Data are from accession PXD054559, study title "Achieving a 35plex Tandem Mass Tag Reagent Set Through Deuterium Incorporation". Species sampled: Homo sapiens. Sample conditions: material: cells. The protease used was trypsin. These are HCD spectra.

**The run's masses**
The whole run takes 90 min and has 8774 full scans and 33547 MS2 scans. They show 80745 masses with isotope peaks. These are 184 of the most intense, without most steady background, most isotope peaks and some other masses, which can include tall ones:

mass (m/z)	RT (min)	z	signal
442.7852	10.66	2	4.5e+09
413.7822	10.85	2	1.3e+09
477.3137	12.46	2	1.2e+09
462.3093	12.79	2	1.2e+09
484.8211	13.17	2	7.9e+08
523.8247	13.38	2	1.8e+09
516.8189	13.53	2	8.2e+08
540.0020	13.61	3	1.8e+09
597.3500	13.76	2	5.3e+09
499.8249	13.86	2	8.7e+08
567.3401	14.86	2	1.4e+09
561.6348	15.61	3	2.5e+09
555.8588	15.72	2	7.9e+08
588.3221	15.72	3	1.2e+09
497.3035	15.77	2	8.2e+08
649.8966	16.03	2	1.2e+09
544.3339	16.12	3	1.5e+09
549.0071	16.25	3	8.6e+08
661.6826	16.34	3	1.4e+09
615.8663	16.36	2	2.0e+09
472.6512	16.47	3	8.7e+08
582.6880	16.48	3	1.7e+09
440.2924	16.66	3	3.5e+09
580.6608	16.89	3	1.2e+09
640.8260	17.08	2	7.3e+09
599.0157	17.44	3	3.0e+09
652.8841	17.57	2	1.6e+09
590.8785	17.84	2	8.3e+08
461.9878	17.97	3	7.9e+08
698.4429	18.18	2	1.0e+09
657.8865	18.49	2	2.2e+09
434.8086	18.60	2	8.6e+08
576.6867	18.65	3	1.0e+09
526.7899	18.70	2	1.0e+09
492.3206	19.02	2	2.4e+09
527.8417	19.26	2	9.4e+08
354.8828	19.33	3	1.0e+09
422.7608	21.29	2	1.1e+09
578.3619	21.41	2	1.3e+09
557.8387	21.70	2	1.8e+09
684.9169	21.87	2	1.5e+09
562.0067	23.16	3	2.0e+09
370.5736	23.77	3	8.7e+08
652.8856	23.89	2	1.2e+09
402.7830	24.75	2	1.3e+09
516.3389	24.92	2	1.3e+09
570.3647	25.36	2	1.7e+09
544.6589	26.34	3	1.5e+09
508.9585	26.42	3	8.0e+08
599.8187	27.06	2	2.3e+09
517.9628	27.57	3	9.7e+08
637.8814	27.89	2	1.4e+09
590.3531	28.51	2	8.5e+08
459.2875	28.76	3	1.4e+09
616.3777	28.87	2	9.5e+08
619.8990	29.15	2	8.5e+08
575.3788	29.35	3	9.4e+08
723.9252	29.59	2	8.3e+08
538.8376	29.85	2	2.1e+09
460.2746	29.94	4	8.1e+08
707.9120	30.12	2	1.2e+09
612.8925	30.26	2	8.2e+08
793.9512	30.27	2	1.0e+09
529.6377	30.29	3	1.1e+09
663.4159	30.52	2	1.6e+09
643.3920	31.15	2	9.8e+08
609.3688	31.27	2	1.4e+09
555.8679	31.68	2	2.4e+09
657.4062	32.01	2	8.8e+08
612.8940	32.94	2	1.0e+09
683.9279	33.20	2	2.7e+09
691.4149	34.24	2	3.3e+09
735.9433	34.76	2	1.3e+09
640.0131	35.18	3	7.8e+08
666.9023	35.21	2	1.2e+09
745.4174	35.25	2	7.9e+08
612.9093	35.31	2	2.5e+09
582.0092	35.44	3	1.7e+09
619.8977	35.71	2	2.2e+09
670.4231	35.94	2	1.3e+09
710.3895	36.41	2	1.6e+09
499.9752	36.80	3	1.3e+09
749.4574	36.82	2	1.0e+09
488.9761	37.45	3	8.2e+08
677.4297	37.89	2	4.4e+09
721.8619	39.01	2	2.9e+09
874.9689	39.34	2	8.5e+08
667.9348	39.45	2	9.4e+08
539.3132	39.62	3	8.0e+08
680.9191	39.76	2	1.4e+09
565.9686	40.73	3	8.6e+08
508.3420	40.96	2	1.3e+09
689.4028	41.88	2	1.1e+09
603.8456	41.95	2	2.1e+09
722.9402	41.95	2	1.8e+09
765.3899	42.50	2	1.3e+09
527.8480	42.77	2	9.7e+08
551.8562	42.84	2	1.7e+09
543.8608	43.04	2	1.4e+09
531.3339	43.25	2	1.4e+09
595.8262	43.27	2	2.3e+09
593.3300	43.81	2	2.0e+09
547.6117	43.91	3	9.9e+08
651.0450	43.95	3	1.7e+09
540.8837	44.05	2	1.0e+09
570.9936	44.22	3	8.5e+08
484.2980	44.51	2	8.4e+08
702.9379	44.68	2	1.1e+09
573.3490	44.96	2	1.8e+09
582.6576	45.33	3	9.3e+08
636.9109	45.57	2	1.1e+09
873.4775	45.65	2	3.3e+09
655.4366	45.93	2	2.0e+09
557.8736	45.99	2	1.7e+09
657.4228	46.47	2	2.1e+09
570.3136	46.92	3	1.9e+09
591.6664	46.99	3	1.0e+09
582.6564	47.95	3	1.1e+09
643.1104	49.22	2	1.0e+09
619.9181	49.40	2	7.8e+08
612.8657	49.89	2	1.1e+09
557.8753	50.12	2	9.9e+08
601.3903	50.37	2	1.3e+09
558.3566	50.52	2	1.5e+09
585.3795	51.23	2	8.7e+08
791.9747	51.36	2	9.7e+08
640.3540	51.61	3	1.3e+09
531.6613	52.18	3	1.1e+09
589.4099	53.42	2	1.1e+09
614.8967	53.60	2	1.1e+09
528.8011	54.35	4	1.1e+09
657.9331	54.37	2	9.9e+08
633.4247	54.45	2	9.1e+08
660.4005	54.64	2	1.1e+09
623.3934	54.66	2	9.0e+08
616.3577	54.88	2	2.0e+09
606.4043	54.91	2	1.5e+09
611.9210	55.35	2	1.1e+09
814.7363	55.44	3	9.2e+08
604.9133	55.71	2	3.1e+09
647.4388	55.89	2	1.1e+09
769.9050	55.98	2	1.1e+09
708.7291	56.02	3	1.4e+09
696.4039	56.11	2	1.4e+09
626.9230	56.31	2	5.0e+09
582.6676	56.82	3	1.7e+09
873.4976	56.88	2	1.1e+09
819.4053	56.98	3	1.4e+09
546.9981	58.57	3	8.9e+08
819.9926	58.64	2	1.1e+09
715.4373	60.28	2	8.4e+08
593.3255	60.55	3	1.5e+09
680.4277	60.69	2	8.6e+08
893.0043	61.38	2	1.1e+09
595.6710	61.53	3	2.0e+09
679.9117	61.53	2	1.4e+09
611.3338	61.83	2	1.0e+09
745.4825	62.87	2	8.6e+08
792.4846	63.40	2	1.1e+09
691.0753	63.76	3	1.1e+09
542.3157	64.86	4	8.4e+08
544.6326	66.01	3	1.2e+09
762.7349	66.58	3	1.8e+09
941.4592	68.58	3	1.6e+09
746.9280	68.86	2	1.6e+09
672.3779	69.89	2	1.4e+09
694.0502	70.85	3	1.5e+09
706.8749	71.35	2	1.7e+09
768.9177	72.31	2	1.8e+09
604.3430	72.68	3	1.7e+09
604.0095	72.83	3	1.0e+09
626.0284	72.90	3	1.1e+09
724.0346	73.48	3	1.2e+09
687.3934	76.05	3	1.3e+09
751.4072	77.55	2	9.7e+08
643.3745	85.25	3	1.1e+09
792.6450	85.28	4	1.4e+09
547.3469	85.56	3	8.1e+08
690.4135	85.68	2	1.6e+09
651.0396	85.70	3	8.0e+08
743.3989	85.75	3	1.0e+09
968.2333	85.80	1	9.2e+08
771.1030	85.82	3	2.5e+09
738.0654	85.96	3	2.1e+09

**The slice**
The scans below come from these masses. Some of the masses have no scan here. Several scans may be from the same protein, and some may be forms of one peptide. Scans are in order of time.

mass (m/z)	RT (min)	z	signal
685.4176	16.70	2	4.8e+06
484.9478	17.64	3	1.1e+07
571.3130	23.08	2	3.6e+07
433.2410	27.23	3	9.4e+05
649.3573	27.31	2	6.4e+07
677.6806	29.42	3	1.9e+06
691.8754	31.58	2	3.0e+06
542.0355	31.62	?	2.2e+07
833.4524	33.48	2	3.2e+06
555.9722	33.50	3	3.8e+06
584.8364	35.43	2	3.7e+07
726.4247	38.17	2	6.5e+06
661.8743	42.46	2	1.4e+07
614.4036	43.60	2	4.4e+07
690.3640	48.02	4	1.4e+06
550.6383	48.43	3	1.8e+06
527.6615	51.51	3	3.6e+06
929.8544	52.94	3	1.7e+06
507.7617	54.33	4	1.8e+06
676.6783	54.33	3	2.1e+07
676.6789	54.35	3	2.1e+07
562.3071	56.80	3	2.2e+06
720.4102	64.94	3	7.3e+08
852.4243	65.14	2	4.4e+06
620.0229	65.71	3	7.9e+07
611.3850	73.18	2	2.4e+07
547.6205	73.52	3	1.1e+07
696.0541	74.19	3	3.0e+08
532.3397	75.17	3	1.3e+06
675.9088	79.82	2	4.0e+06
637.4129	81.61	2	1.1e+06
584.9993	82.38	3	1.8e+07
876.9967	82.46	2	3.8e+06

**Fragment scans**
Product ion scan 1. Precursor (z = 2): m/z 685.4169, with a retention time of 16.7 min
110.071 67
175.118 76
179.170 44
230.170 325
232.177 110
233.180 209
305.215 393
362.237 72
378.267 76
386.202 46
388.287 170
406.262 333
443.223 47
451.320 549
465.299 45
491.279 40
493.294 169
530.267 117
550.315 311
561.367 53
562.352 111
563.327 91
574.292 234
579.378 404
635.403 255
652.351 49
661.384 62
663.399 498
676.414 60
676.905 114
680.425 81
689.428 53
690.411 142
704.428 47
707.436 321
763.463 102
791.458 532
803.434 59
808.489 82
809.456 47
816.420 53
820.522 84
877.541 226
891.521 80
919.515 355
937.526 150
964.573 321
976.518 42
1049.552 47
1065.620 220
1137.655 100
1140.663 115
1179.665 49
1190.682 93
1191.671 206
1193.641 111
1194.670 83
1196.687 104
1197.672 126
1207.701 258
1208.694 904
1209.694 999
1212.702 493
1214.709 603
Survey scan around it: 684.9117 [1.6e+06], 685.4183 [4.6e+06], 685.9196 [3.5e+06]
ID: (tmtpro)-TSGLQQK(tmtpro)
ID confidence: near certain
Other possibilities: none in contention
From: Mortality factor 4-like protein 1 (MORF4L1, Q9UBU8)
Fragment ions: 451.320 [y1+] | 579.378 [y2+] | 707.436 [y3+] | 820.522 [y4+] | 877.541 [y5+] | 964.573 [y6+] | 406.262 [b1+] | 493.294 [b2+] | 550.315 [b3+] | 663.399 [b4+] | 791.458 [b5+] | 919.515 [b6+] | 561.367 [y2-H2O+] | 562.352 [y2-NH3+] | 689.428 [y3-H2O+] | 690.411 [y3-NH3+] | 378.267 [a1+] | 465.299 [a2+] | 635.403 [a4+] | 763.463 [a5+] | 891.521 [a6+] | 676.414 [precursor-H2O++] | 676.905 [precursor-NH3++] | 386.202 [internal SGLQ] | 305.215 [whole tag]

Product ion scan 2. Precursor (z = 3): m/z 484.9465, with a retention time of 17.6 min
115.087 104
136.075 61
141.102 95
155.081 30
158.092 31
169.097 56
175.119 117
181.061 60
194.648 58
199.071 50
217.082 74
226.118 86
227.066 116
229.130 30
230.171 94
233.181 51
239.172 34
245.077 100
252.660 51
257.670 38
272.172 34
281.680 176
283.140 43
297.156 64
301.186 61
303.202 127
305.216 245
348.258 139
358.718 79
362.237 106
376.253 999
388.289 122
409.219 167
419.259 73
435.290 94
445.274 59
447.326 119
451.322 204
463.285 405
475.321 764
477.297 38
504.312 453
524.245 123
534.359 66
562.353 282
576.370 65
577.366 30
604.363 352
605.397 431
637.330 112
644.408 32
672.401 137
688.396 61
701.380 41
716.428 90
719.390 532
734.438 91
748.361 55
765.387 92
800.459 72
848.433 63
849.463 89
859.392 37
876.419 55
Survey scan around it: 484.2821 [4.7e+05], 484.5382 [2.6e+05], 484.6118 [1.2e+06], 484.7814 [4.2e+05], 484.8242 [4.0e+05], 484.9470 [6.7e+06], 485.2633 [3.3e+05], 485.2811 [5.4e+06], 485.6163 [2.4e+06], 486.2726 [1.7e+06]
ID: (tmtpro)-AVEDEAT(-h2o)K(tmtpro)
ID confidence: very likely
Other possibilities: none in contention
From: Talin-1 (TLN1, Q9Y490)
Fragment ions: 451.322 [y1+] | 534.359 [y2+] | 605.397 [y3+] | 303.202 [y3++] | 734.438 [y4+] | 849.463 [y5+] | 376.253 [b1+] | 475.321 [b2+] | 604.363 [b3+] | 719.390 [b4+] | 848.433 [b5+] | 716.428 [y4-H2O+] | 358.718 [y4-H2O++] | 701.380 [b4-H2O+] | 348.258 [a1+] | 447.326 [a2+] | 576.370 [a3+] | 155.081 [internal AT(-h2o)] | 217.082 [internal ED-CO] | 227.066 [internal ED-H2O] | 245.077 [internal ED] | 305.216 [whole tag]

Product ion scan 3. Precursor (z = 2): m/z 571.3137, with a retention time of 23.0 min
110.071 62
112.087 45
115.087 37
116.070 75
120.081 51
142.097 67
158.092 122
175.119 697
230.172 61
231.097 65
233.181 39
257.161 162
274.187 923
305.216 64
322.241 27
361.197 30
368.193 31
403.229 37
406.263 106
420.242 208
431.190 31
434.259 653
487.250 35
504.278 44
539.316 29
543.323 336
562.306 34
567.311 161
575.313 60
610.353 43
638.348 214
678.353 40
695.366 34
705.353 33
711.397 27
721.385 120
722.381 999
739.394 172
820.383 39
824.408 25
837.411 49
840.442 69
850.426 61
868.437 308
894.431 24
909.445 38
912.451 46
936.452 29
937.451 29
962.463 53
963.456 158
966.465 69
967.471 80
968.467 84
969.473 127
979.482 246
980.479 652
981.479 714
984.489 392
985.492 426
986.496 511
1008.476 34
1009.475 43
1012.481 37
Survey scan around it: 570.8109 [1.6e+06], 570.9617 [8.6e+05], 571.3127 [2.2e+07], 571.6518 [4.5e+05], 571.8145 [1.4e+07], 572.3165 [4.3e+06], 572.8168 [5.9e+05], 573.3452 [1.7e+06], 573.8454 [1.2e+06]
ID: (tmtpro)-DFATEVR
ID confidence: near certain
Other possibilities: none in contention
From: Signal transducing adapter molecule 2 (STAM2, O75886)
Fragment ions: 175.119 [y1+] | 274.187 [y2+] | 403.229 [y3+] | 504.278 [y4+] | 575.313 [y5+] | 722.381 [y6+] | 420.242 [b1+] | 567.311 [b2+] | 638.348 [b3+] | 739.394 [b4+] | 868.437 [b5+] | 158.092 [y1-NH3+] | 257.161 [y2-NH3+] | 487.250 [y4-NH3+] | 705.353 [y6-NH3+] | 721.385 [b4-H2O+] | 850.426 [b5-H2O+] | 539.316 [a2+] | 610.353 [a3+] | 711.397 [a4+] | 840.442 [a5+] | 562.306 [precursor-H2O++] | 231.097 [internal TE] | 112.087 [immonium R-NH3] | 120.081 [immonium F] | 305.216 [whole tag]

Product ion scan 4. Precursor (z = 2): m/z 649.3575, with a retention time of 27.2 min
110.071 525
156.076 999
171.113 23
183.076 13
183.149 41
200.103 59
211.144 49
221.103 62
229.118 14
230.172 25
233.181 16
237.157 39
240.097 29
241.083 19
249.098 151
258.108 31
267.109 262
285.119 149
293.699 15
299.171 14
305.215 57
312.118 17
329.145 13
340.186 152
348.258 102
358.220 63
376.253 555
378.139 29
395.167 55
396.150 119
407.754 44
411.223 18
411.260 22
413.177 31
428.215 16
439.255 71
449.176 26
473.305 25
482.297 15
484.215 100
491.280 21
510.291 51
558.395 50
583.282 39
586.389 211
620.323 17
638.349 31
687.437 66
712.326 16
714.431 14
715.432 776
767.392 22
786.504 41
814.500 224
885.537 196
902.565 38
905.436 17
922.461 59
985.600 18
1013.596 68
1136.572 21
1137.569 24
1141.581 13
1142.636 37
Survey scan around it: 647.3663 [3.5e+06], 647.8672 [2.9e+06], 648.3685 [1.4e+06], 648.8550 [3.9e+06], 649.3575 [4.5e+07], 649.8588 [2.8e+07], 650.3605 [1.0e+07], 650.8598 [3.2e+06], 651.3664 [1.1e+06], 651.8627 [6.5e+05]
ID: (tmtpro)-APLEVAQEH
ID confidence: near certain
Other possibilities: none in contention
From: Pyridoxal phosphate homeostasis protein (PLPBP, O94903)
Fragment ions: 156.076 [y1+] | 285.119 [y2+] | 413.177 [y3+] | 484.215 [y4+] | 583.282 [y5+] | 712.326 [y6+] | 922.461 [y8+] | 376.253 [b1+] | 473.305 [b2+] | 586.389 [b3+] | 715.432 [b4+] | 814.500 [b5+] | 885.537 [b6+] | 1013.596 [b7+] | 1142.636 [b8+] | 267.109 [y2-H2O+] | 395.167 [y3-H2O+] | 396.150 [y3-NH3+] | 905.436 [y8-NH3+] | 348.258 [a1+] | 558.395 [a3+] | 687.437 [a4+] | 786.504 [a5+] | 985.600 [a7+] | 171.113 [internal VA] | 183.149 [internal PL-CO] | 200.103 [internal AQ] | 211.144 [internal PL] | 229.118 [internal EV] | 240.097 [internal QE-H2O] | 258.108 [internal QE] | 299.171 [internal VAQ] | 329.145 [internal AQE] | 340.186 [internal PLE] | 428.215 [internal EVAQ] | 439.255 [internal PLEV] | 510.291 [internal PLEVA] | 638.349 [internal PLEVAQ] | 110.071 [immonium H] | 305.215 [whole tag]

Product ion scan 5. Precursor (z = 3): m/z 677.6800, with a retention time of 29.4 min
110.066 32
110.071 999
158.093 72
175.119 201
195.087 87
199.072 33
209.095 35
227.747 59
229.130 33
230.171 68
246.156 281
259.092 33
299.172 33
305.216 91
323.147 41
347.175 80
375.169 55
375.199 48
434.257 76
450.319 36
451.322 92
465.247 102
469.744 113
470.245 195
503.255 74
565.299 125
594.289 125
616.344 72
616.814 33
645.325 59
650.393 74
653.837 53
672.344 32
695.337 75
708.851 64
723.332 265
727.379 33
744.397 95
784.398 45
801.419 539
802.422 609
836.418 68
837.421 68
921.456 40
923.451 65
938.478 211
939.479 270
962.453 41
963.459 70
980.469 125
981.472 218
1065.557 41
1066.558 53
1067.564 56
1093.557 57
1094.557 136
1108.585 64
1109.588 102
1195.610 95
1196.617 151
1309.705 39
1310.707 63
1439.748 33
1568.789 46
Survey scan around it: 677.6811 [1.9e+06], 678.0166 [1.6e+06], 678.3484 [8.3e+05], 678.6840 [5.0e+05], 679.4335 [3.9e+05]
ID: (tmtpro)-C(cam)EELSGLHGQLQEAR
ID confidence: near certain
Other possibilities: none in contention
From: Ribosome-binding protein 1 (RRBP1, Q9P2E9)
Fragment ions: 175.119 [y1+] | 246.156 [y2+] | 375.199 [y3+] | 503.255 [y4+] | 616.344 [y5+] | 744.397 [y6+] | 801.419 [y7+] | 938.478 [y8+] | 469.744 [y8++] | 1108.585 [y10+] | 1195.610 [y11+] | 465.247 [b1+] | 594.289 [b2+] | 723.332 [b3+] | 836.418 [b4+] | 923.451 [b5+] | 980.469 [b6+] | 1093.557 [b7+] | 158.093 [y1-NH3+] | 229.130 [y2-NH3+] | 727.379 [y6-NH3+] | 784.398 [y7-NH3+] | 921.456 [y8-NH3+] | 962.453 [b6-H2O+] | 695.337 [a3+] | 1065.557 [a7+] | 195.087 [internal HG] | 259.092 [internal EE] | 299.172 [internal GQL] | 323.147 [internal HGQ] | 110.071 [immonium H] | 305.216 [whole tag] | 837.421 [b4+ 13C] | 1066.558 [a7+ 13C] | 1067.564 [a7+ 13C2]

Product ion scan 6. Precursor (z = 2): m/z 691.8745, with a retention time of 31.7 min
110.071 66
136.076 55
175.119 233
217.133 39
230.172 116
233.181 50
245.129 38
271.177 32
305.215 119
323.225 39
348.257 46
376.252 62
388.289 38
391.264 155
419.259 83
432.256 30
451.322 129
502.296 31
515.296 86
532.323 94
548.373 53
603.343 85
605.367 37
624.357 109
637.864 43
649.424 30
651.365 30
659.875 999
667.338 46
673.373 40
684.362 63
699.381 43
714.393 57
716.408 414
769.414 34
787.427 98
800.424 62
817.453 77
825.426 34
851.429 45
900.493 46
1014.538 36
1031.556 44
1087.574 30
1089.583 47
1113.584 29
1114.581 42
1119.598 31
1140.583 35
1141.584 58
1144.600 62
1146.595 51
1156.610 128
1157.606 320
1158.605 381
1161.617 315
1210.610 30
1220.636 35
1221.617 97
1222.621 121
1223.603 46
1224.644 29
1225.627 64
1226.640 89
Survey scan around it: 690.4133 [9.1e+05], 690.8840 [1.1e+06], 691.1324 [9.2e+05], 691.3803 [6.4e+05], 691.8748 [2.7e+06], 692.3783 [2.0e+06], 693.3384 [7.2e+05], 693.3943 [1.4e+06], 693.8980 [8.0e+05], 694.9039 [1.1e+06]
ID: (tmtpro)-NM(ox)TPSPFLR
ID confidence: near certain
Other possibilities: none in contention
From: Small ribosomal subunit protein mS25 (MRPS25, P82663)
Fragment ions: 175.119 [y1+] | 532.323 [y4+] | 716.408 [y6+] | 817.453 [y7+] | 419.259 [b1+] | 667.338 [b3+] | 851.429 [b5+] | 271.177 [y2-NH3+] | 515.296 [y4-NH3+] | 699.381 [y6-NH3+] | 800.424 [y7-NH3+] | 900.493 [y8-CH4SO+] | 502.296 [b2-CH4SO+] | 603.343 [b3-CH4SO+] | 787.427 [b5-CH4SO+] | 391.264 [a1+] | 659.875 [precursor-CH4SO++] | 305.215 [whole tag]

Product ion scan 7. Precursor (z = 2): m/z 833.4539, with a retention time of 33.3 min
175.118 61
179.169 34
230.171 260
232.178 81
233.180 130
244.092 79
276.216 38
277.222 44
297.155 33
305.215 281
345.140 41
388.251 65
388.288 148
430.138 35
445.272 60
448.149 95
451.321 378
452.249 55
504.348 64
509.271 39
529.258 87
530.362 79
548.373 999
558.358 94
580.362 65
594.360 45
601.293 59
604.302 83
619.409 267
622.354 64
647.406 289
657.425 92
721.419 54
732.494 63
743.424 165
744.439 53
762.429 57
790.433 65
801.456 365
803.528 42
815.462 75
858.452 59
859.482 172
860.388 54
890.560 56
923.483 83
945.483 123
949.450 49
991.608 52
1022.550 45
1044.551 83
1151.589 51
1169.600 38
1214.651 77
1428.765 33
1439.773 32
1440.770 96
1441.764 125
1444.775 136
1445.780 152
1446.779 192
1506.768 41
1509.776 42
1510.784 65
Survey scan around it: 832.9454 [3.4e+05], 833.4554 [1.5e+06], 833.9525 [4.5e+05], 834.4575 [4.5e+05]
ID: (tmtpro)-M(ox)GIVSDYEK(tmtpro)
ID confidence: near certain
Other possibilities: none in contention
From: Ubiquitin-like modifier-activating enzyme 5 (UBA5, Q9GZZ9)
Fragment ions: 451.321 [y1+] | 580.362 [y2+] | 743.424 [y3+] | 858.452 [y4+] | 945.483 [y5+] | 1044.551 [y6+] | 1214.651 [y8+] | 452.249 [b1+] | 509.271 [b2+] | 622.354 [b3+] | 721.419 [b4+] | 923.483 [b6+] | 445.272 [b2-CH4SO+] | 558.358 [b3-CH4SO+] | 657.425 [b4-CH4SO+] | 859.482 [b6-CH4SO+] | 1022.550 [b7-CH4SO+] | 1151.589 [b8-CH4SO+] | 594.360 [a3+] | 801.456 [precursor-CH4SO++] | 305.215 [whole tag]

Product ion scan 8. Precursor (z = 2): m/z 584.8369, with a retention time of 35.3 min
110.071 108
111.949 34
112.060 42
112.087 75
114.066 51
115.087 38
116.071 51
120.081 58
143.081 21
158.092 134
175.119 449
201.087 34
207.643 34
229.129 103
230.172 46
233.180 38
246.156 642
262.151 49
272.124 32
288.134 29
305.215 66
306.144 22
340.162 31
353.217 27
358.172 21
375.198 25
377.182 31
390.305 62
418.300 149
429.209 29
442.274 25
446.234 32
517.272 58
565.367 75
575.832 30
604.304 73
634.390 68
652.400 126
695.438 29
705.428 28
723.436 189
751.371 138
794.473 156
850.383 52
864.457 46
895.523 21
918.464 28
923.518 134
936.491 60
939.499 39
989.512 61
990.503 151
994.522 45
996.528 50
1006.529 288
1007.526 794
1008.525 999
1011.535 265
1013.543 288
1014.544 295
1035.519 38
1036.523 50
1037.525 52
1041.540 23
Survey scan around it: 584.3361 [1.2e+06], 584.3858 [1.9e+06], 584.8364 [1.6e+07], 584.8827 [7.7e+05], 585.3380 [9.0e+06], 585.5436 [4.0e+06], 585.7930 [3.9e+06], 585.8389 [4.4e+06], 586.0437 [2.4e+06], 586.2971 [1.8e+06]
ID: (tmtpro)-LFSAAEAR
ID confidence: near certain
Other possibilities: none in contention
From: Leucine-rich repeat-containing protein 42 (LRRC42, Q9Y546)
Fragment ions: 175.119 [y1+] | 246.156 [y2+] | 375.198 [y3+] | 446.234 [y4+] | 517.272 [y5+] | 604.304 [y6+] | 751.371 [y7+] | 418.300 [b1+] | 565.367 [b2+] | 652.400 [b3+] | 723.436 [b4+] | 794.473 [b5+] | 923.518 [b6+] | 158.092 [y1-NH3+] | 229.129 [y2-NH3+] | 358.172 [y3-NH3+] | 429.209 [y4-NH3+] | 634.390 [b3-H2O+] | 705.428 [b4-H2O+] | 390.305 [a1+] | 695.438 [a4+] | 895.523 [a6+] | 575.832 [precursor-H2O++] | 272.124 [internal AAE] | 288.134 [internal FSA-H2O] | 306.144 [internal FSA] | 377.182 [internal FSAA] | 112.087 [immonium R-NH3] | 120.081 [immonium F] | 305.215 [whole tag]

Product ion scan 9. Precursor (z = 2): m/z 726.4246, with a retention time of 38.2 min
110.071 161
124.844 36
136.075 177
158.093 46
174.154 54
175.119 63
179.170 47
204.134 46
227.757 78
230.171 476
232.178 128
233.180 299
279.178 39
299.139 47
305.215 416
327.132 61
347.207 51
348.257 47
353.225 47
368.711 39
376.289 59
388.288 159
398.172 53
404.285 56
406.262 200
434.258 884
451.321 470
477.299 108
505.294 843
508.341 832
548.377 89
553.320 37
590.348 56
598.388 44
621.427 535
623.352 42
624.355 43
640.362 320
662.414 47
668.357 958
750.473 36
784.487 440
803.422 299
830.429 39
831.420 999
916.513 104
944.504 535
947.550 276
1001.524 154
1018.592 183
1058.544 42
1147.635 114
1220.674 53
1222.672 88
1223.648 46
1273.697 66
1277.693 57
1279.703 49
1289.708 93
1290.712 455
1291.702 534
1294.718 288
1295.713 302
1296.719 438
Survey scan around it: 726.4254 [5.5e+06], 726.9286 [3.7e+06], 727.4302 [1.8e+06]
ID: (tmtpro)-EAYYLGK(tmtpro)
ID confidence: near certain
Other possibilities: none in contention
From: Protein bicaudal D homolog 1 (BICD1, Q96G01)
Fragment ions: 451.321 [y1+] | 508.341 [y2+] | 621.427 [y3+] | 784.487 [y4+] | 947.550 [y5+] | 1018.592 [y6+] | 434.258 [b1+] | 505.294 [b2+] | 668.357 [b3+] | 831.420 [b4+] | 944.504 [b5+] | 1001.524 [b6+] | 406.262 [a1+] | 477.299 [a2+] | 640.362 [a3+] | 803.422 [a4+] | 916.513 [a5+] | 299.139 [internal YY-CO] | 327.132 [internal YY] | 398.172 [internal AYY] | 136.075 [immonium Y] | 305.215 [whole tag]

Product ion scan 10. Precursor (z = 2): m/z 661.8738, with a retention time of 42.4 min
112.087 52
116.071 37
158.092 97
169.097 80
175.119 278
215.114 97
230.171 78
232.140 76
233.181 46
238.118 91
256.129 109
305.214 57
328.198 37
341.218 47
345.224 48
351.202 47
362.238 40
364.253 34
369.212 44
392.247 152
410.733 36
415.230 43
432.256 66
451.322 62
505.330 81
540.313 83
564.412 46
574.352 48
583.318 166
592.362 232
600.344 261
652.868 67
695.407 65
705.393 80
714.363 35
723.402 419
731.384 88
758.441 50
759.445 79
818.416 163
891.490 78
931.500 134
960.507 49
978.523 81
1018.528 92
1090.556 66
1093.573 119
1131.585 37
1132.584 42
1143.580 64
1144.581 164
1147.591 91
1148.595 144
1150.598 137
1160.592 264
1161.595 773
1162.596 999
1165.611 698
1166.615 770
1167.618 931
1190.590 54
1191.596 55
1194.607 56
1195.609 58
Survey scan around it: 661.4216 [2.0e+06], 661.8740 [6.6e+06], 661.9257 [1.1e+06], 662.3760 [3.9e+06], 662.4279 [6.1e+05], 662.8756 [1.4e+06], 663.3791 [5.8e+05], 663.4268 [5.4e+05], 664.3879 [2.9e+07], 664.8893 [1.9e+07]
ID: (tmtpro)-SLSMPASLGR
ID confidence: near certain
Other possibilities: none in contention
From: Matrin-3 (MATR3, P43243)
Fragment ions: 175.119 [y1+] | 232.140 [y2+] | 345.224 [y3+] | 432.256 [y4+] | 600.344 [y6+] | 731.384 [y7+] | 818.416 [y8+] | 931.500 [y9+] | 392.247 [b1+] | 505.330 [b2+] | 592.362 [b3+] | 723.402 [b4+] | 891.490 [b6+] | 978.523 [b7+] | 158.092 [y1-NH3+] | 215.114 [y2-NH3+] | 328.198 [y3-NH3+] | 415.230 [y4-NH3+] | 583.318 [y6-NH3+] | 714.363 [y7-NH3+] | 574.352 [b3-H2O+] | 705.393 [b4-H2O+] | 960.507 [b7-H2O+] | 364.253 [a1+] | 695.407 [a4+] | 652.868 [precursor-H2O++] | 238.118 [internal PAS-H2O] | 256.129 [internal PAS] | 369.212 [internal PASL] | 112.087 [immonium R-NH3] | 305.214 [whole tag]

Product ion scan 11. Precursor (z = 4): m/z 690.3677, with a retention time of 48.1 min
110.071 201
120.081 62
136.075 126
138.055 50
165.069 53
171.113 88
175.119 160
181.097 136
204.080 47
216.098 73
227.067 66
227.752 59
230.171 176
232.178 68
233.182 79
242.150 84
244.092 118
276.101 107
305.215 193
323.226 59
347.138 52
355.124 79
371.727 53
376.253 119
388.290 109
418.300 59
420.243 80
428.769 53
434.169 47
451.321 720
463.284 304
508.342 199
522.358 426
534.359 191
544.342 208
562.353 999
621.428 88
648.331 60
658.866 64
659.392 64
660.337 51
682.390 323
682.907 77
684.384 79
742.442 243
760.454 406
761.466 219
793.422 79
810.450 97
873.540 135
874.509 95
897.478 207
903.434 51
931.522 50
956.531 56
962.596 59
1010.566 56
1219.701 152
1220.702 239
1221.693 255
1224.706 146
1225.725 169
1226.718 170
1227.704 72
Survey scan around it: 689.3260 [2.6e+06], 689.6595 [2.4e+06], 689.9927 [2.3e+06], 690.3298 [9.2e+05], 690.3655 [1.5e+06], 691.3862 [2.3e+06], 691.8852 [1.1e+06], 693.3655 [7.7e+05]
ID: (tmtpro)-ASVPTIQDQASAM(ox)QLSQC(cam)AK(tmtpro)
ID confidence: near certain
Other possibilities: none in contention
From: Talin-1 (TLN1, Q9Y490)
Fragment ions: 451.321 [y1+] | 522.358 [y2+] | 682.390 [y3+] | 810.450 [y4+] | 897.478 [y5+] | 1010.566 [y6+] | 376.253 [b1+] | 463.284 [b2+] | 562.353 [b3+] | 760.454 [b5+] | 873.540 [b6+] | 793.422 [y4-NH3+] | 544.342 [b3-H2O+] | 742.442 [b5-H2O+] | 534.359 [a3+] | 216.098 [internal SQ] | 242.150 [internal IQ] | 244.092 [internal QD] | 276.101 [internal M(ox)Q] | 347.138 [internal AM(ox)Q] | 434.169 [internal SAM(ox)Q] | 305.215 [whole tag]

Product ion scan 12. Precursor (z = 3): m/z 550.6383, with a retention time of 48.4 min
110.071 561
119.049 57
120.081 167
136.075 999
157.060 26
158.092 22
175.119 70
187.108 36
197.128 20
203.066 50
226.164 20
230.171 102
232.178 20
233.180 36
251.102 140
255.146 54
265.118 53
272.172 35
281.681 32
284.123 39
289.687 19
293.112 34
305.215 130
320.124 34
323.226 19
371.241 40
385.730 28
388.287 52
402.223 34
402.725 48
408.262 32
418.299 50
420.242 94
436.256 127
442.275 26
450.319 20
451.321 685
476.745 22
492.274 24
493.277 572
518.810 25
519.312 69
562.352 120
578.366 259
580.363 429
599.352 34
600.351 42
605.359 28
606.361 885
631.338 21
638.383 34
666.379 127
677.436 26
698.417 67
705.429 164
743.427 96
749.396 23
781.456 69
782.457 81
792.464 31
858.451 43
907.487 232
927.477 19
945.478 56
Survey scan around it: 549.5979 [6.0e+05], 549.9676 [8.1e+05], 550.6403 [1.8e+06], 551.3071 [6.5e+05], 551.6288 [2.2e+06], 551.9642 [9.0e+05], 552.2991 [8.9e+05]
Compared with scan 7, the neutral mass is about 16.00 Da lighter. The peaks in common include scan 7's y1+, y2+, y3+, y4+ and y5+. Shifted by that mass: scan 7's b1+ to 436.256, b2+ to 493.277, b3+ to 606.361, b4+ to 705.429, b6+ to 907.487.
ID: (tmtpro)-MGIVSDYEK(tmtpro)
ID confidence: near certain
Other possibilities: none in contention
From: Ubiquitin-like modifier-activating enzyme 5 (UBA5, Q9GZZ9)
Fragment ions: 451.321 [y1+] | 226.164 [y1++] | 580.363 [y2+] | 743.427 [y3+] | 858.451 [y4+] | 945.478 [y5+] | 436.256 [b1+] | 493.277 [b2+] | 606.361 [b3+] | 705.429 [b4+] | 792.464 [b5+] | 907.487 [b6+] | 562.352 [y2-H2O+] | 281.681 [y2-H2O++] | 927.477 [y5-H2O+] | 408.262 [a1+] | 578.366 [a3+] | 677.436 [a4+] | 187.108 [internal VS] | 203.066 [internal SD] | 265.118 [internal YE-CO] | 293.112 [internal YE] | 136.075 [immonium Y] | 305.215 [whole tag]

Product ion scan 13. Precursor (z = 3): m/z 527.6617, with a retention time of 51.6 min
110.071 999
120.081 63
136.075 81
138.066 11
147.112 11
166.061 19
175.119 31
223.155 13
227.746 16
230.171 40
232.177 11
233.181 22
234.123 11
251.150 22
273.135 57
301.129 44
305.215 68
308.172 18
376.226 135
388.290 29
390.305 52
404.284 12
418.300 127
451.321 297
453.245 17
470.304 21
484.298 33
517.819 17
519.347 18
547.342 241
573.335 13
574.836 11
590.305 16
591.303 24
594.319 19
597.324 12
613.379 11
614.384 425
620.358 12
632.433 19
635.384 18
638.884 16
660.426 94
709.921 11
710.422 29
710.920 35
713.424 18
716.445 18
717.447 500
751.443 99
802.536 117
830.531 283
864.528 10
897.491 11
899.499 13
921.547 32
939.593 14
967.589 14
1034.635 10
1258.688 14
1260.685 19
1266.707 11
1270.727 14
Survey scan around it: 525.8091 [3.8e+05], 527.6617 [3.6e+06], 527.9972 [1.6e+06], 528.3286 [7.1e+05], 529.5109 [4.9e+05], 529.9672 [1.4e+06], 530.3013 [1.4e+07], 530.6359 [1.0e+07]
ID: (tmtpro)-IEIGLHYK(tmtpro)
ID confidence: near certain
Other possibilities: none in contention
From: LYR motif-containing protein 1 (LYRM1, O43325)
Fragment ions: 451.321 [y1+] | 614.384 [y2+] | 751.443 [y3+] | 376.226 [y3++] | 864.528 [y4+] | 921.547 [y5+] | 1034.635 [y6+] | 517.819 [y6++] | 418.300 [b1+] | 547.342 [b2+] | 660.426 [b3+] | 717.447 [b4+] | 830.531 [b5+] | 967.589 [b6+] | 484.298 [b6++] | 573.335 [y7-H2O++] | 390.305 [a1+] | 519.347 [a2+] | 632.433 [a3+] | 802.536 [a5+] | 939.593 [a6+] | 223.155 [internal LH-CO] | 251.150 [internal LH] | 273.135 [internal HY-CO] | 301.129 [internal HY] | 308.172 [internal GLH] | 110.071 [immonium H] | 136.075 [immonium Y] | 305.215 [whole tag]

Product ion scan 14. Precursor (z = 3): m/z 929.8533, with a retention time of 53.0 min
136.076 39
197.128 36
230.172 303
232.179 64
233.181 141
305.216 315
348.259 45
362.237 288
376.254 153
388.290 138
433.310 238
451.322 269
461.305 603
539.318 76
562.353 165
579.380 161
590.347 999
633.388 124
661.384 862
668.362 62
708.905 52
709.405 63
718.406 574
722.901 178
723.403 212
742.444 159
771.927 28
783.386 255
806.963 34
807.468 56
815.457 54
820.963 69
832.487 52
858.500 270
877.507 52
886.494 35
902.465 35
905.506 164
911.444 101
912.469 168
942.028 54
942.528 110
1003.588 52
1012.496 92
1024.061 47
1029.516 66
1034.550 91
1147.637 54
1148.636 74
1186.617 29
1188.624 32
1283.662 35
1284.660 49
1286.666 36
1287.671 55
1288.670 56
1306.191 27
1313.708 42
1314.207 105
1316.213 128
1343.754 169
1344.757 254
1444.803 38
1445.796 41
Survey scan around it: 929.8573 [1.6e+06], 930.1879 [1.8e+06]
ID: (tmtpro)-AYEDQTK(tmtpro)PVLEYYQK(tmtpro)
ID confidence: near certain
Other possibilities: none in contention
From: GTP:AMP phosphotransferase AK3, mitochondrial (AK3, Q9UIJ7)
Fragment ions: 451.322 [y1+] | 579.380 [y2+] | 742.444 [y3+] | 905.506 [y4+] | 1034.550 [y5+] | 1147.637 [y6+] | 1343.754 [y8+] | 376.254 [b1+] | 539.318 [b2+] | 668.362 [b3+] | 783.386 [b4+] | 911.444 [b5+] | 1012.496 [b6+] | 1444.803 [b7+] | 722.901 [b7++] | 820.963 [b9++] | 877.507 [b10++] | 942.028 [b11++] | 433.310 [y1-H2O+] | 562.353 [y2-NH3+] | 348.259 [a1+] | 136.076 [immonium Y] | 305.216 [whole tag] | 723.403 [b7++ 13C] | 942.528 [b11++ 13C] | 1148.636 [y6+ 13C] | 1344.757 [y8+ 13C] | 1445.796 [b7+ 13C]

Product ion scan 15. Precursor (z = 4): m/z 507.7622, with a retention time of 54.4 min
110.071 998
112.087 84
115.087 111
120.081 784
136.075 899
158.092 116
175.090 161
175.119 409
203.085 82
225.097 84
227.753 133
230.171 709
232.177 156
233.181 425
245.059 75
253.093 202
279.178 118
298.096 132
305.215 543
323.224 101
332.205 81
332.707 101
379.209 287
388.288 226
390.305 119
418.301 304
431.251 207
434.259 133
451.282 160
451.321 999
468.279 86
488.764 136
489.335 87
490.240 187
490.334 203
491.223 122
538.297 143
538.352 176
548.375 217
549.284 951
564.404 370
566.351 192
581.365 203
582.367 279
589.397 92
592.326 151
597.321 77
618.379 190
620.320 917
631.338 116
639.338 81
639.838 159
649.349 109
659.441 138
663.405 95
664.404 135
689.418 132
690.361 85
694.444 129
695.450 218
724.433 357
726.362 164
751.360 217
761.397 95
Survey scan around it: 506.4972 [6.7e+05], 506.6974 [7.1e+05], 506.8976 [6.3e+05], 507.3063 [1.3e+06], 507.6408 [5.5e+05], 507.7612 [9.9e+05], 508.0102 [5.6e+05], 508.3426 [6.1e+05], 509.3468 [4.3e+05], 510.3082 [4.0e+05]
ID: (tmtpro)-EDAMAMVDHC(cam)LK(tmtpro)
ID confidence: near certain
Other possibilities: none in contention
From: Matrin-3 (MATR3, P43243)
Fragment ions: 451.321 [y1+] | 564.404 [y2+] | 724.433 [y3+] | 431.251 [y4++] | 488.764 [y5++] | 538.297 [y6++] | 639.338 [y8++] | 434.259 [b1+] | 549.284 [b2+] | 620.320 [b3+] | 751.360 [b4+] | 592.326 [a3+] | 110.071 [immonium H] | 305.215 [whole tag]

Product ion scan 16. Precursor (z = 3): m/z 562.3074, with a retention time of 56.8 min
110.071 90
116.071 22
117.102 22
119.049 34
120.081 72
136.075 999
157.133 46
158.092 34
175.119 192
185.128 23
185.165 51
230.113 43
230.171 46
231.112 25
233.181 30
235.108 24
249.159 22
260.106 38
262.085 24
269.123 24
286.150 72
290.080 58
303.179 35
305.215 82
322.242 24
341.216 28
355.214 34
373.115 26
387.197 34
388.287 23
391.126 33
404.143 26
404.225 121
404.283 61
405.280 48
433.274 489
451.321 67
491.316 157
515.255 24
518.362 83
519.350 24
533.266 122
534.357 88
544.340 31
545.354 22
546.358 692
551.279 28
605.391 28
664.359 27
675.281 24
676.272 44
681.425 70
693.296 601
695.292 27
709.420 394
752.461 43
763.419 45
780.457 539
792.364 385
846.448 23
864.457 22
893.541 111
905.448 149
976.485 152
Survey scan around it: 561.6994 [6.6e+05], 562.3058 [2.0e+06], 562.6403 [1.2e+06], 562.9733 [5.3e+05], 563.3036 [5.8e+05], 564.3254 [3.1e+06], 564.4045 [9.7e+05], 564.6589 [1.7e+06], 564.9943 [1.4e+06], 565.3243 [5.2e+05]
ID: (tmtpro)-QLYALVC(cam)ETQR
ID confidence: near certain
Other possibilities: none in contention
From: 28S rRNA (cytosine-C(5))-methyltransferase (NSUN5, Q96P11)
Fragment ions: 175.119 [y1+] | 303.179 [y2+] | 404.225 [y3+] | 533.266 [y4+] | 693.296 [y5+] | 792.364 [y6+] | 905.448 [y7+] | 976.485 [y8+] | 433.274 [b1+] | 546.358 [b2+] | 709.420 [b3+] | 780.457 [b4+] | 893.541 [b5+] | 158.092 [y1-NH3+] | 286.150 [y2-NH3+] | 387.197 [y3-NH3+] | 515.255 [y4-H2O+] | 675.281 [y5-H2O+] | 676.272 [y5-NH3+] | 405.280 [a1+] | 518.362 [a2+] | 681.425 [a3+] | 752.461 [a4+] | 157.133 [internal AL-CO] | 185.128 [internal AL] | 230.113 [internal TQ] | 235.108 [internal YA] | 260.106 [internal VC(cam)] | 262.085 [internal C(cam)E-CO] | 290.080 [internal C(cam)E] | 373.115 [internal C(cam)ET-H2O] | 391.126 [internal C(cam)ET] | 136.075 [immonium Y] | 305.215 [whole tag]

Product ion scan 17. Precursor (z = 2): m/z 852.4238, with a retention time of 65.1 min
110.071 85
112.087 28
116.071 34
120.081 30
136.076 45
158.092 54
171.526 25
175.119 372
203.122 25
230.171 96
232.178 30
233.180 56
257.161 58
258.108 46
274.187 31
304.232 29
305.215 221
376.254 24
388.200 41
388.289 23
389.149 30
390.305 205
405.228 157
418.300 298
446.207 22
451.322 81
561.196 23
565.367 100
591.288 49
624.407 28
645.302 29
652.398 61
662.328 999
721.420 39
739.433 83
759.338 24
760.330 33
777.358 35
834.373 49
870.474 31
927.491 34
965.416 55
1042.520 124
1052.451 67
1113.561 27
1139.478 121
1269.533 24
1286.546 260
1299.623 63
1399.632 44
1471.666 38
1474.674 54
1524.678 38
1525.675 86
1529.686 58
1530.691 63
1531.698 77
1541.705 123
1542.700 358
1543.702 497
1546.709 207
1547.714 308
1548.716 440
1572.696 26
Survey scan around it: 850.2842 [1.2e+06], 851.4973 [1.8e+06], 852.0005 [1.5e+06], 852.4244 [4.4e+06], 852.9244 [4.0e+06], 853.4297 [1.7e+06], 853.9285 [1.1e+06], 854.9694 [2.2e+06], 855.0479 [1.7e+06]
ID: (tmtpro)-IFSSMGDAGEMVR
ID confidence: near certain
Other possibilities: none in contention
From: Talin-1 (TLN1, Q9Y490) (or a close relative)
Fragment ions: 175.119 [y1+] | 274.187 [y2+] | 405.228 [y3+] | 591.288 [y5+] | 662.328 [y6+] | 777.358 [y7+] | 834.373 [y8+] | 965.416 [y9+] | 1052.451 [y10+] | 1139.478 [y11+] | 1286.546 [y12+] | 418.300 [b1+] | 565.367 [b2+] | 652.398 [b3+] | 739.433 [b4+] | 870.474 [b5+] | 927.491 [b6+] | 1042.520 [b7+] | 1113.561 [b8+] | 1299.623 [b10+] | 158.092 [y1-NH3+] | 257.161 [y2-NH3+] | 388.200 [y3-NH3+] | 645.302 [y6-NH3+] | 759.338 [y7-H2O+] | 760.330 [y7-NH3+] | 1269.533 [y12-NH3+] | 721.420 [b4-H2O+] | 390.305 [a1+] | 624.407 [a3+] | 258.108 [internal AGE] | 389.149 [internal AGEM] | 112.087 [immonium R-NH3] | 120.081 [immonium F] | 305.215 [whole tag]

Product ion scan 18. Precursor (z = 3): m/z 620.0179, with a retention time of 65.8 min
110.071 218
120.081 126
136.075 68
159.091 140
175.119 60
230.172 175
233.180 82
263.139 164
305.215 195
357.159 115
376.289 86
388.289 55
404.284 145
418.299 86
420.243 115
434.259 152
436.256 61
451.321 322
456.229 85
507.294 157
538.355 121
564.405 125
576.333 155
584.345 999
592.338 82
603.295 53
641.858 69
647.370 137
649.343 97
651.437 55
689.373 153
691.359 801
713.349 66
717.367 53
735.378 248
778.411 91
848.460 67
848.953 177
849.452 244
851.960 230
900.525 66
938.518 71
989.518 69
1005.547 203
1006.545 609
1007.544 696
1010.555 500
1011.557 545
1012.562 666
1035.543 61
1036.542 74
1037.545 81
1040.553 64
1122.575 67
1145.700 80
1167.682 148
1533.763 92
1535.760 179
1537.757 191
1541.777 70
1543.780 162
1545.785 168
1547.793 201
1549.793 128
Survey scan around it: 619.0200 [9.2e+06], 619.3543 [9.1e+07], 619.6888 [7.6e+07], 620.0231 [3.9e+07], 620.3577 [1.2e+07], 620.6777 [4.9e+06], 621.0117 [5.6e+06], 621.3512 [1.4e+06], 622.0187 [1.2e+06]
ID: unknown

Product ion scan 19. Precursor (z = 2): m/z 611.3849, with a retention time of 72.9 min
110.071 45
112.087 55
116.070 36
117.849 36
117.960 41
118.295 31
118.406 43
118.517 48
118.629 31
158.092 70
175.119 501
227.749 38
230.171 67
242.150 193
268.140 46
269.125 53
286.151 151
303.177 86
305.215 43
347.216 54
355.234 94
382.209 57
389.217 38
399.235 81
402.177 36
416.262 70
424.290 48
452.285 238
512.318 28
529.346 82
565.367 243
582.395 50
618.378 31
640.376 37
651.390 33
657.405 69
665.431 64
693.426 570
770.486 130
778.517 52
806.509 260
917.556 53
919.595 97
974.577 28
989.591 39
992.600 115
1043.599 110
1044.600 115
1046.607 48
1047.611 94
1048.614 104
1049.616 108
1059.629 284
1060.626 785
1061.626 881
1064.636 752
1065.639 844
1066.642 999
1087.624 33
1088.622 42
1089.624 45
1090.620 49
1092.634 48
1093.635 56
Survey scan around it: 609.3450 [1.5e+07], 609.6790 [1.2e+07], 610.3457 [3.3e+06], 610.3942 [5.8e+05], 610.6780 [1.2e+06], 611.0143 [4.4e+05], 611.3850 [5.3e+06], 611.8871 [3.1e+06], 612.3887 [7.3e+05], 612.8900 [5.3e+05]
ID: (tmtpro)-FLQILQR
ID confidence: near certain
Other possibilities: none in contention
From: HAUS augmin-like complex subunit 6 (HAUS6, Q7Z4H7)
Fragment ions: 175.119 [y1+] | 303.177 [y2+] | 416.262 [y3+] | 529.346 [y4+] | 657.405 [y5+] | 770.486 [y6+] | 452.285 [b1+] | 565.367 [b2+] | 693.426 [b3+] | 806.509 [b4+] | 919.595 [b5+] | 158.092 [y1-NH3+] | 286.151 [y2-NH3+] | 399.235 [y3-NH3+] | 512.318 [y4-NH3+] | 640.376 [y5-NH3+] | 424.290 [a1+] | 665.431 [a3+] | 778.517 [a4+] | 355.234 [internal LQI] | 112.087 [immonium R-NH3] | 305.215 [whole tag]

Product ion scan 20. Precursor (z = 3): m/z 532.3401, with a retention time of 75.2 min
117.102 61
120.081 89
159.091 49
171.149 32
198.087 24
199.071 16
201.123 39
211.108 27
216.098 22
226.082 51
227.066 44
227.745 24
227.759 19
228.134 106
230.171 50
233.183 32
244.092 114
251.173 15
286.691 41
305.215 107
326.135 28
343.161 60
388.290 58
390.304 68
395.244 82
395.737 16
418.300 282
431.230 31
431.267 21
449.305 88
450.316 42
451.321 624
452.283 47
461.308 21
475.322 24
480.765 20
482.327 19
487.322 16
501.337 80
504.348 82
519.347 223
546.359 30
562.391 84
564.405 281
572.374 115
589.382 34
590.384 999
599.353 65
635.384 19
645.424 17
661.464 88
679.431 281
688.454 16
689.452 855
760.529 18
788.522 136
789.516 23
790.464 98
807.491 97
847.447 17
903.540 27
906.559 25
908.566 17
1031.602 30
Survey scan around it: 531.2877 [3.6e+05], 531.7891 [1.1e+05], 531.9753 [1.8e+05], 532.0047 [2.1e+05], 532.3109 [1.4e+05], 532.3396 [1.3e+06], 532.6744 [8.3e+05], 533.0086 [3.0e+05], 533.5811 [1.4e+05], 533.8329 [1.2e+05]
ID: (tmtpro)-LTAVVQDLK(tmtpro)
ID confidence: near certain
Other possibilities: none in contention
From: Protein bicaudal D homolog 1 (BICD1, Q96G01)
Fragment ions: 451.321 [y1+] | 564.405 [y2+] | 679.431 [y3+] | 807.491 [y4+] | 906.559 [y5+] | 418.300 [b1+] | 519.347 [b2+] | 590.384 [b3+] | 689.452 [b4+] | 788.522 [b5+] | 1031.602 [b7+] | 790.464 [y4-NH3+] | 395.244 [y4-H2O++] | 395.737 [y4-NH3++] | 501.337 [b2-H2O+] | 572.374 [b3-H2O+] | 390.304 [a1+] | 562.391 [a3+] | 760.529 [a5+] | 216.098 [internal QD-CO] | 228.134 [internal VQ] | 244.092 [internal QD] | 343.161 [internal VQD] | 305.215 [whole tag]

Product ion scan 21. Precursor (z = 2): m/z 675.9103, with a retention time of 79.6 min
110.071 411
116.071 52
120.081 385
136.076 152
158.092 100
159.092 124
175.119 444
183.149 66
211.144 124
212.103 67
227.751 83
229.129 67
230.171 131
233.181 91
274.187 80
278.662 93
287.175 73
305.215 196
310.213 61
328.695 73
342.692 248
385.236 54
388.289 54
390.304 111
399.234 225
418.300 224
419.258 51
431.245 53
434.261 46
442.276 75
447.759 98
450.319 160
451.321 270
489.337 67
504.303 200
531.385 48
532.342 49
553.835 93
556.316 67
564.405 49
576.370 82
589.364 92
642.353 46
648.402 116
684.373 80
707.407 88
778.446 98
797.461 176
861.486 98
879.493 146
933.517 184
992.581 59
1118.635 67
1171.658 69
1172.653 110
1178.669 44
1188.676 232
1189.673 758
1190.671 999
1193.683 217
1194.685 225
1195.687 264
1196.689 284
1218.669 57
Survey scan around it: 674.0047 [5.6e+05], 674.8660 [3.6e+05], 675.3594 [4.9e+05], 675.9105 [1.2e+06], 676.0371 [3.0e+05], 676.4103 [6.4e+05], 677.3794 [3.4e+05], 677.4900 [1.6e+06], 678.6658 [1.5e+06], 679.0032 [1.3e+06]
ID: (tmtpro)-LASMATLLAR
ID confidence: near certain
Other possibilities: none in contention
From: 28S rRNA (cytosine-C(5))-methyltransferase (NSUN5, Q96P11)
Fragment ions: 175.119 [y1+] | 933.517 [y9+] | 418.300 [b1+] | 489.337 [b2+] | 576.370 [b3+] | 707.407 [b4+] | 778.446 [b5+] | 879.493 [b6+] | 992.581 [b7+] | 158.092 [y1-NH3+] | 229.129 [y2-NH3+] | 861.486 [b6-H2O+] | 390.304 [a1+] | 305.215 [whole tag]

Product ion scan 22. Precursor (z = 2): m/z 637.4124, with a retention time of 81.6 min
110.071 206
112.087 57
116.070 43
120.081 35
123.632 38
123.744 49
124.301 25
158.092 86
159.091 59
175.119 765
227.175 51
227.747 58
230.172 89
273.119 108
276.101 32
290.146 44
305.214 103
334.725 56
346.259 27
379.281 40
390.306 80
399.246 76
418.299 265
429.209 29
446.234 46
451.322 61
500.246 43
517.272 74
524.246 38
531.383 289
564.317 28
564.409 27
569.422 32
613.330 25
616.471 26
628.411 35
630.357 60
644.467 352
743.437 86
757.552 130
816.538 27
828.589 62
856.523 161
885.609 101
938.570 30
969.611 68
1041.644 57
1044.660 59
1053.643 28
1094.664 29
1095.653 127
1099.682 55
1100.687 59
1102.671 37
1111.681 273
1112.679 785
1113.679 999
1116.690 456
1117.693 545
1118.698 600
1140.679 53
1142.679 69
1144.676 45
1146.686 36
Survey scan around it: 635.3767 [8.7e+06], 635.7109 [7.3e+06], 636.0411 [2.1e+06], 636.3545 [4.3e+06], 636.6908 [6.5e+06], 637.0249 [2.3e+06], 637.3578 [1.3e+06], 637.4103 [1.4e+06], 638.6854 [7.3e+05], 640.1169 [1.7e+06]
ID: (tmtpro)-LLLLAGVDR
ID confidence: near certain
Other possibilities: none in contention
From: Protein phosphatase methylesterase 1 (PPME1, Q9Y570)
Fragment ions: 175.119 [y1+] | 290.146 [y2+] | 446.234 [y4+] | 517.272 [y5+] | 630.357 [y6+] | 743.437 [y7+] | 856.523 [y8+] | 418.299 [b1+] | 531.383 [b2+] | 644.467 [b3+] | 757.552 [b4+] | 828.589 [b5+] | 885.609 [b6+] | 158.092 [y1-NH3+] | 273.119 [y2-NH3+] | 429.209 [y4-NH3+] | 500.246 [y5-NH3+] | 613.330 [y6-NH3+] | 390.306 [a1+] | 616.471 [a3+] | 628.411 [precursor-H2O++] | 112.087 [immonium R-NH3] | 305.214 [whole tag]

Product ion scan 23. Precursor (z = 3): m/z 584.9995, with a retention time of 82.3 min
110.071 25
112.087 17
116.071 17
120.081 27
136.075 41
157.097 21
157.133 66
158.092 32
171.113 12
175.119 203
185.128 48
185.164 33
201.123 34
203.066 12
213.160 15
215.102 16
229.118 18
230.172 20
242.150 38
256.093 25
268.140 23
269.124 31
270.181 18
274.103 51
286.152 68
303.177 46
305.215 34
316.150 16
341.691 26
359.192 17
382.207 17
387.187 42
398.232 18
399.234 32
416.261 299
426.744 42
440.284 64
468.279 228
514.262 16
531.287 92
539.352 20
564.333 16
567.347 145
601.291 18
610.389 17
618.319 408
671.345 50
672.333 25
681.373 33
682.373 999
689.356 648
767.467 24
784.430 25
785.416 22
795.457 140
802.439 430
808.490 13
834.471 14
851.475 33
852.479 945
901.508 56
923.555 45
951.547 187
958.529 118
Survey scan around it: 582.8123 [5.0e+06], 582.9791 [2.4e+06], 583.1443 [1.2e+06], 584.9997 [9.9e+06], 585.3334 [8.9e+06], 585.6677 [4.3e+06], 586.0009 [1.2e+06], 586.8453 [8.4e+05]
ID: (tmtpro)-YVDIGVLASDLQR
ID confidence: near certain
Other possibilities: none in contention
From: Nuclear valosin-containing protein-like (NVL, O15381)
Fragment ions: 175.119 [y1+] | 303.177 [y2+] | 416.261 [y3+] | 531.287 [y4+] | 618.319 [y5+] | 689.356 [y6+] | 802.439 [y7+] | 901.508 [y8+] | 958.529 [y9+] | 468.279 [b1+] | 567.347 [b2+] | 682.373 [b3+] | 795.457 [b4+] | 852.479 [b5+] | 951.547 [b6+] | 158.092 [y1-NH3+] | 286.152 [y2-NH3+] | 399.234 [y3-NH3+] | 514.262 [y4-NH3+] | 601.291 [y5-NH3+] | 671.345 [y6-H2O+] | 672.333 [y6-NH3+] | 784.430 [y7-H2O+] | 785.416 [y7-NH3+] | 834.471 [b5-H2O+] | 440.284 [a1+] | 539.352 [a2+] | 923.555 [a6+] | 157.097 [internal GV] | 157.133 [internal LA-CO] | 171.113 [internal IG] | 185.128 [internal LA] | 185.164 [internal VL-CO] | 201.123 [internal DI-CO] | 203.066 [internal SD] | 213.160 [internal VL] | 215.102 [internal VD] | 229.118 [internal DI] | 242.150 [internal LQ] | 256.093 [internal ASD-H2O] | 270.181 [internal IGV] | 274.103 [internal ASD] | 316.150 [internal SDL] | 387.187 [internal LASD] | 112.087 [immonium R-NH3] | 136.075 [immonium Y] | 305.215 [whole tag]

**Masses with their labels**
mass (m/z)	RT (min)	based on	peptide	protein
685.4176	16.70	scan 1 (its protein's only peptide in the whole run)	(tmtpro)-TSGLQQK(tmtpro)	MORF4L1 (rests on one peptide)
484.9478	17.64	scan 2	(tmtpro)-AVEDEAT(-h2o)K(tmtpro)	TLN1
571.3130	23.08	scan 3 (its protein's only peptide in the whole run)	(tmtpro)-DFATEVR	STAM2 (rests on one peptide)
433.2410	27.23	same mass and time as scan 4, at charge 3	(tmtpro)-APLEVAQEH	PLPBP
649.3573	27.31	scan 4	(tmtpro)-APLEVAQEH	PLPBP
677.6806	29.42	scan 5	(tmtpro)-C(cam)EELSGLHGQLQEAR	RRBP1
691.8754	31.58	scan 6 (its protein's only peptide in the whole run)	(tmtpro)-NM(ox)TPSPFLR	MRPS25 (rests on one peptide)
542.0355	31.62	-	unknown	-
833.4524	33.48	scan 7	(tmtpro)-M(ox)GIVSDYEK(tmtpro)	UBA5
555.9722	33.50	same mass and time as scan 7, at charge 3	(tmtpro)-M(ox)GIVSDYEK(tmtpro)	UBA5
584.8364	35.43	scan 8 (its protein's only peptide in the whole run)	(tmtpro)-LFSAAEAR	LRRC42 (rests on one peptide)
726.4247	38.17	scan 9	(tmtpro)-EAYYLGK(tmtpro)	BICD1
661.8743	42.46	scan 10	(tmtpro)-SLSMPASLGR	MATR3
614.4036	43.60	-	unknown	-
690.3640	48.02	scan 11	(tmtpro)-ASVPTIQDQASAM(ox)QLSQC(cam)AK(tmtpro)	TLN1
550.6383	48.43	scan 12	(tmtpro)-MGIVSDYEK(tmtpro)	UBA5
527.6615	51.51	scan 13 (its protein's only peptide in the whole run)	(tmtpro)-IEIGLHYK(tmtpro)	LYRM1 (rests on one peptide)
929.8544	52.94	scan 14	(tmtpro)-AYEDQTK(tmtpro)PVLEYYQK(tmtpro)	AK3
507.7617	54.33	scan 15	(tmtpro)-EDAMAMVDHC(cam)LK(tmtpro)	MATR3
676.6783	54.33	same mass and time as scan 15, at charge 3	(tmtpro)-EDAMAMVDHC(cam)LK(tmtpro)	MATR3
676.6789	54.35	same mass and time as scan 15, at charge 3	(tmtpro)-EDAMAMVDHC(cam)LK(tmtpro)	MATR3
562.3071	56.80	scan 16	(tmtpro)-QLYALVC(cam)ETQR	NSUN5
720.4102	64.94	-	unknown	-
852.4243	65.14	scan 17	(tmtpro)-IFSSMGDAGEMVR	TLN1 (or a close relative)
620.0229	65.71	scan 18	unknown	-
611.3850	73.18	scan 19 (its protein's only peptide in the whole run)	(tmtpro)-FLQILQR	HAUS6 (rests on one peptide)
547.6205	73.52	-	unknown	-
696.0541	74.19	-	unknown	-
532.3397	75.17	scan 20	(tmtpro)-LTAVVQDLK(tmtpro)	BICD1
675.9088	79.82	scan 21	(tmtpro)-LASMATLLAR	NSUN5
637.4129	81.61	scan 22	(tmtpro)-LLLLAGVDR	PPME1
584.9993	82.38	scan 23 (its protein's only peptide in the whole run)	(tmtpro)-YVDIGVLASDLQR	NVL (rests on one peptide)
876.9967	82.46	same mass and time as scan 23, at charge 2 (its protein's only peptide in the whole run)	(tmtpro)-YVDIGVLASDLQR	NVL (rests on one peptide)

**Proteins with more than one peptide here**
- Scans 2, 11 and 17: 3 peptides of Talin-1 (TLN1, Q9Y490). These scans cover residues 812-824, 1006-1025 and 2134-2141 of its 2541 residues. 1 of the peptides could also come from a close relative.
- Scans 9 and 20: 2 peptides of Protein bicaudal D homolog 1 (BICD1, Q96G01). These scans cover residues 102-108 and 133-141 of its 975 residues.
- Scans 10 and 15: 2 peptides of Matrin-3 (MATR3, P43243). These scans cover residues 35-44 and 543-554 of its 847 residues.
- Scans 16 and 21: 2 peptides of 28S rRNA (cytosine-C(5))-methyltransferase (NSUN5, Q96P11). These scans cover residues 35-45 and 264-273 of its 429 residues.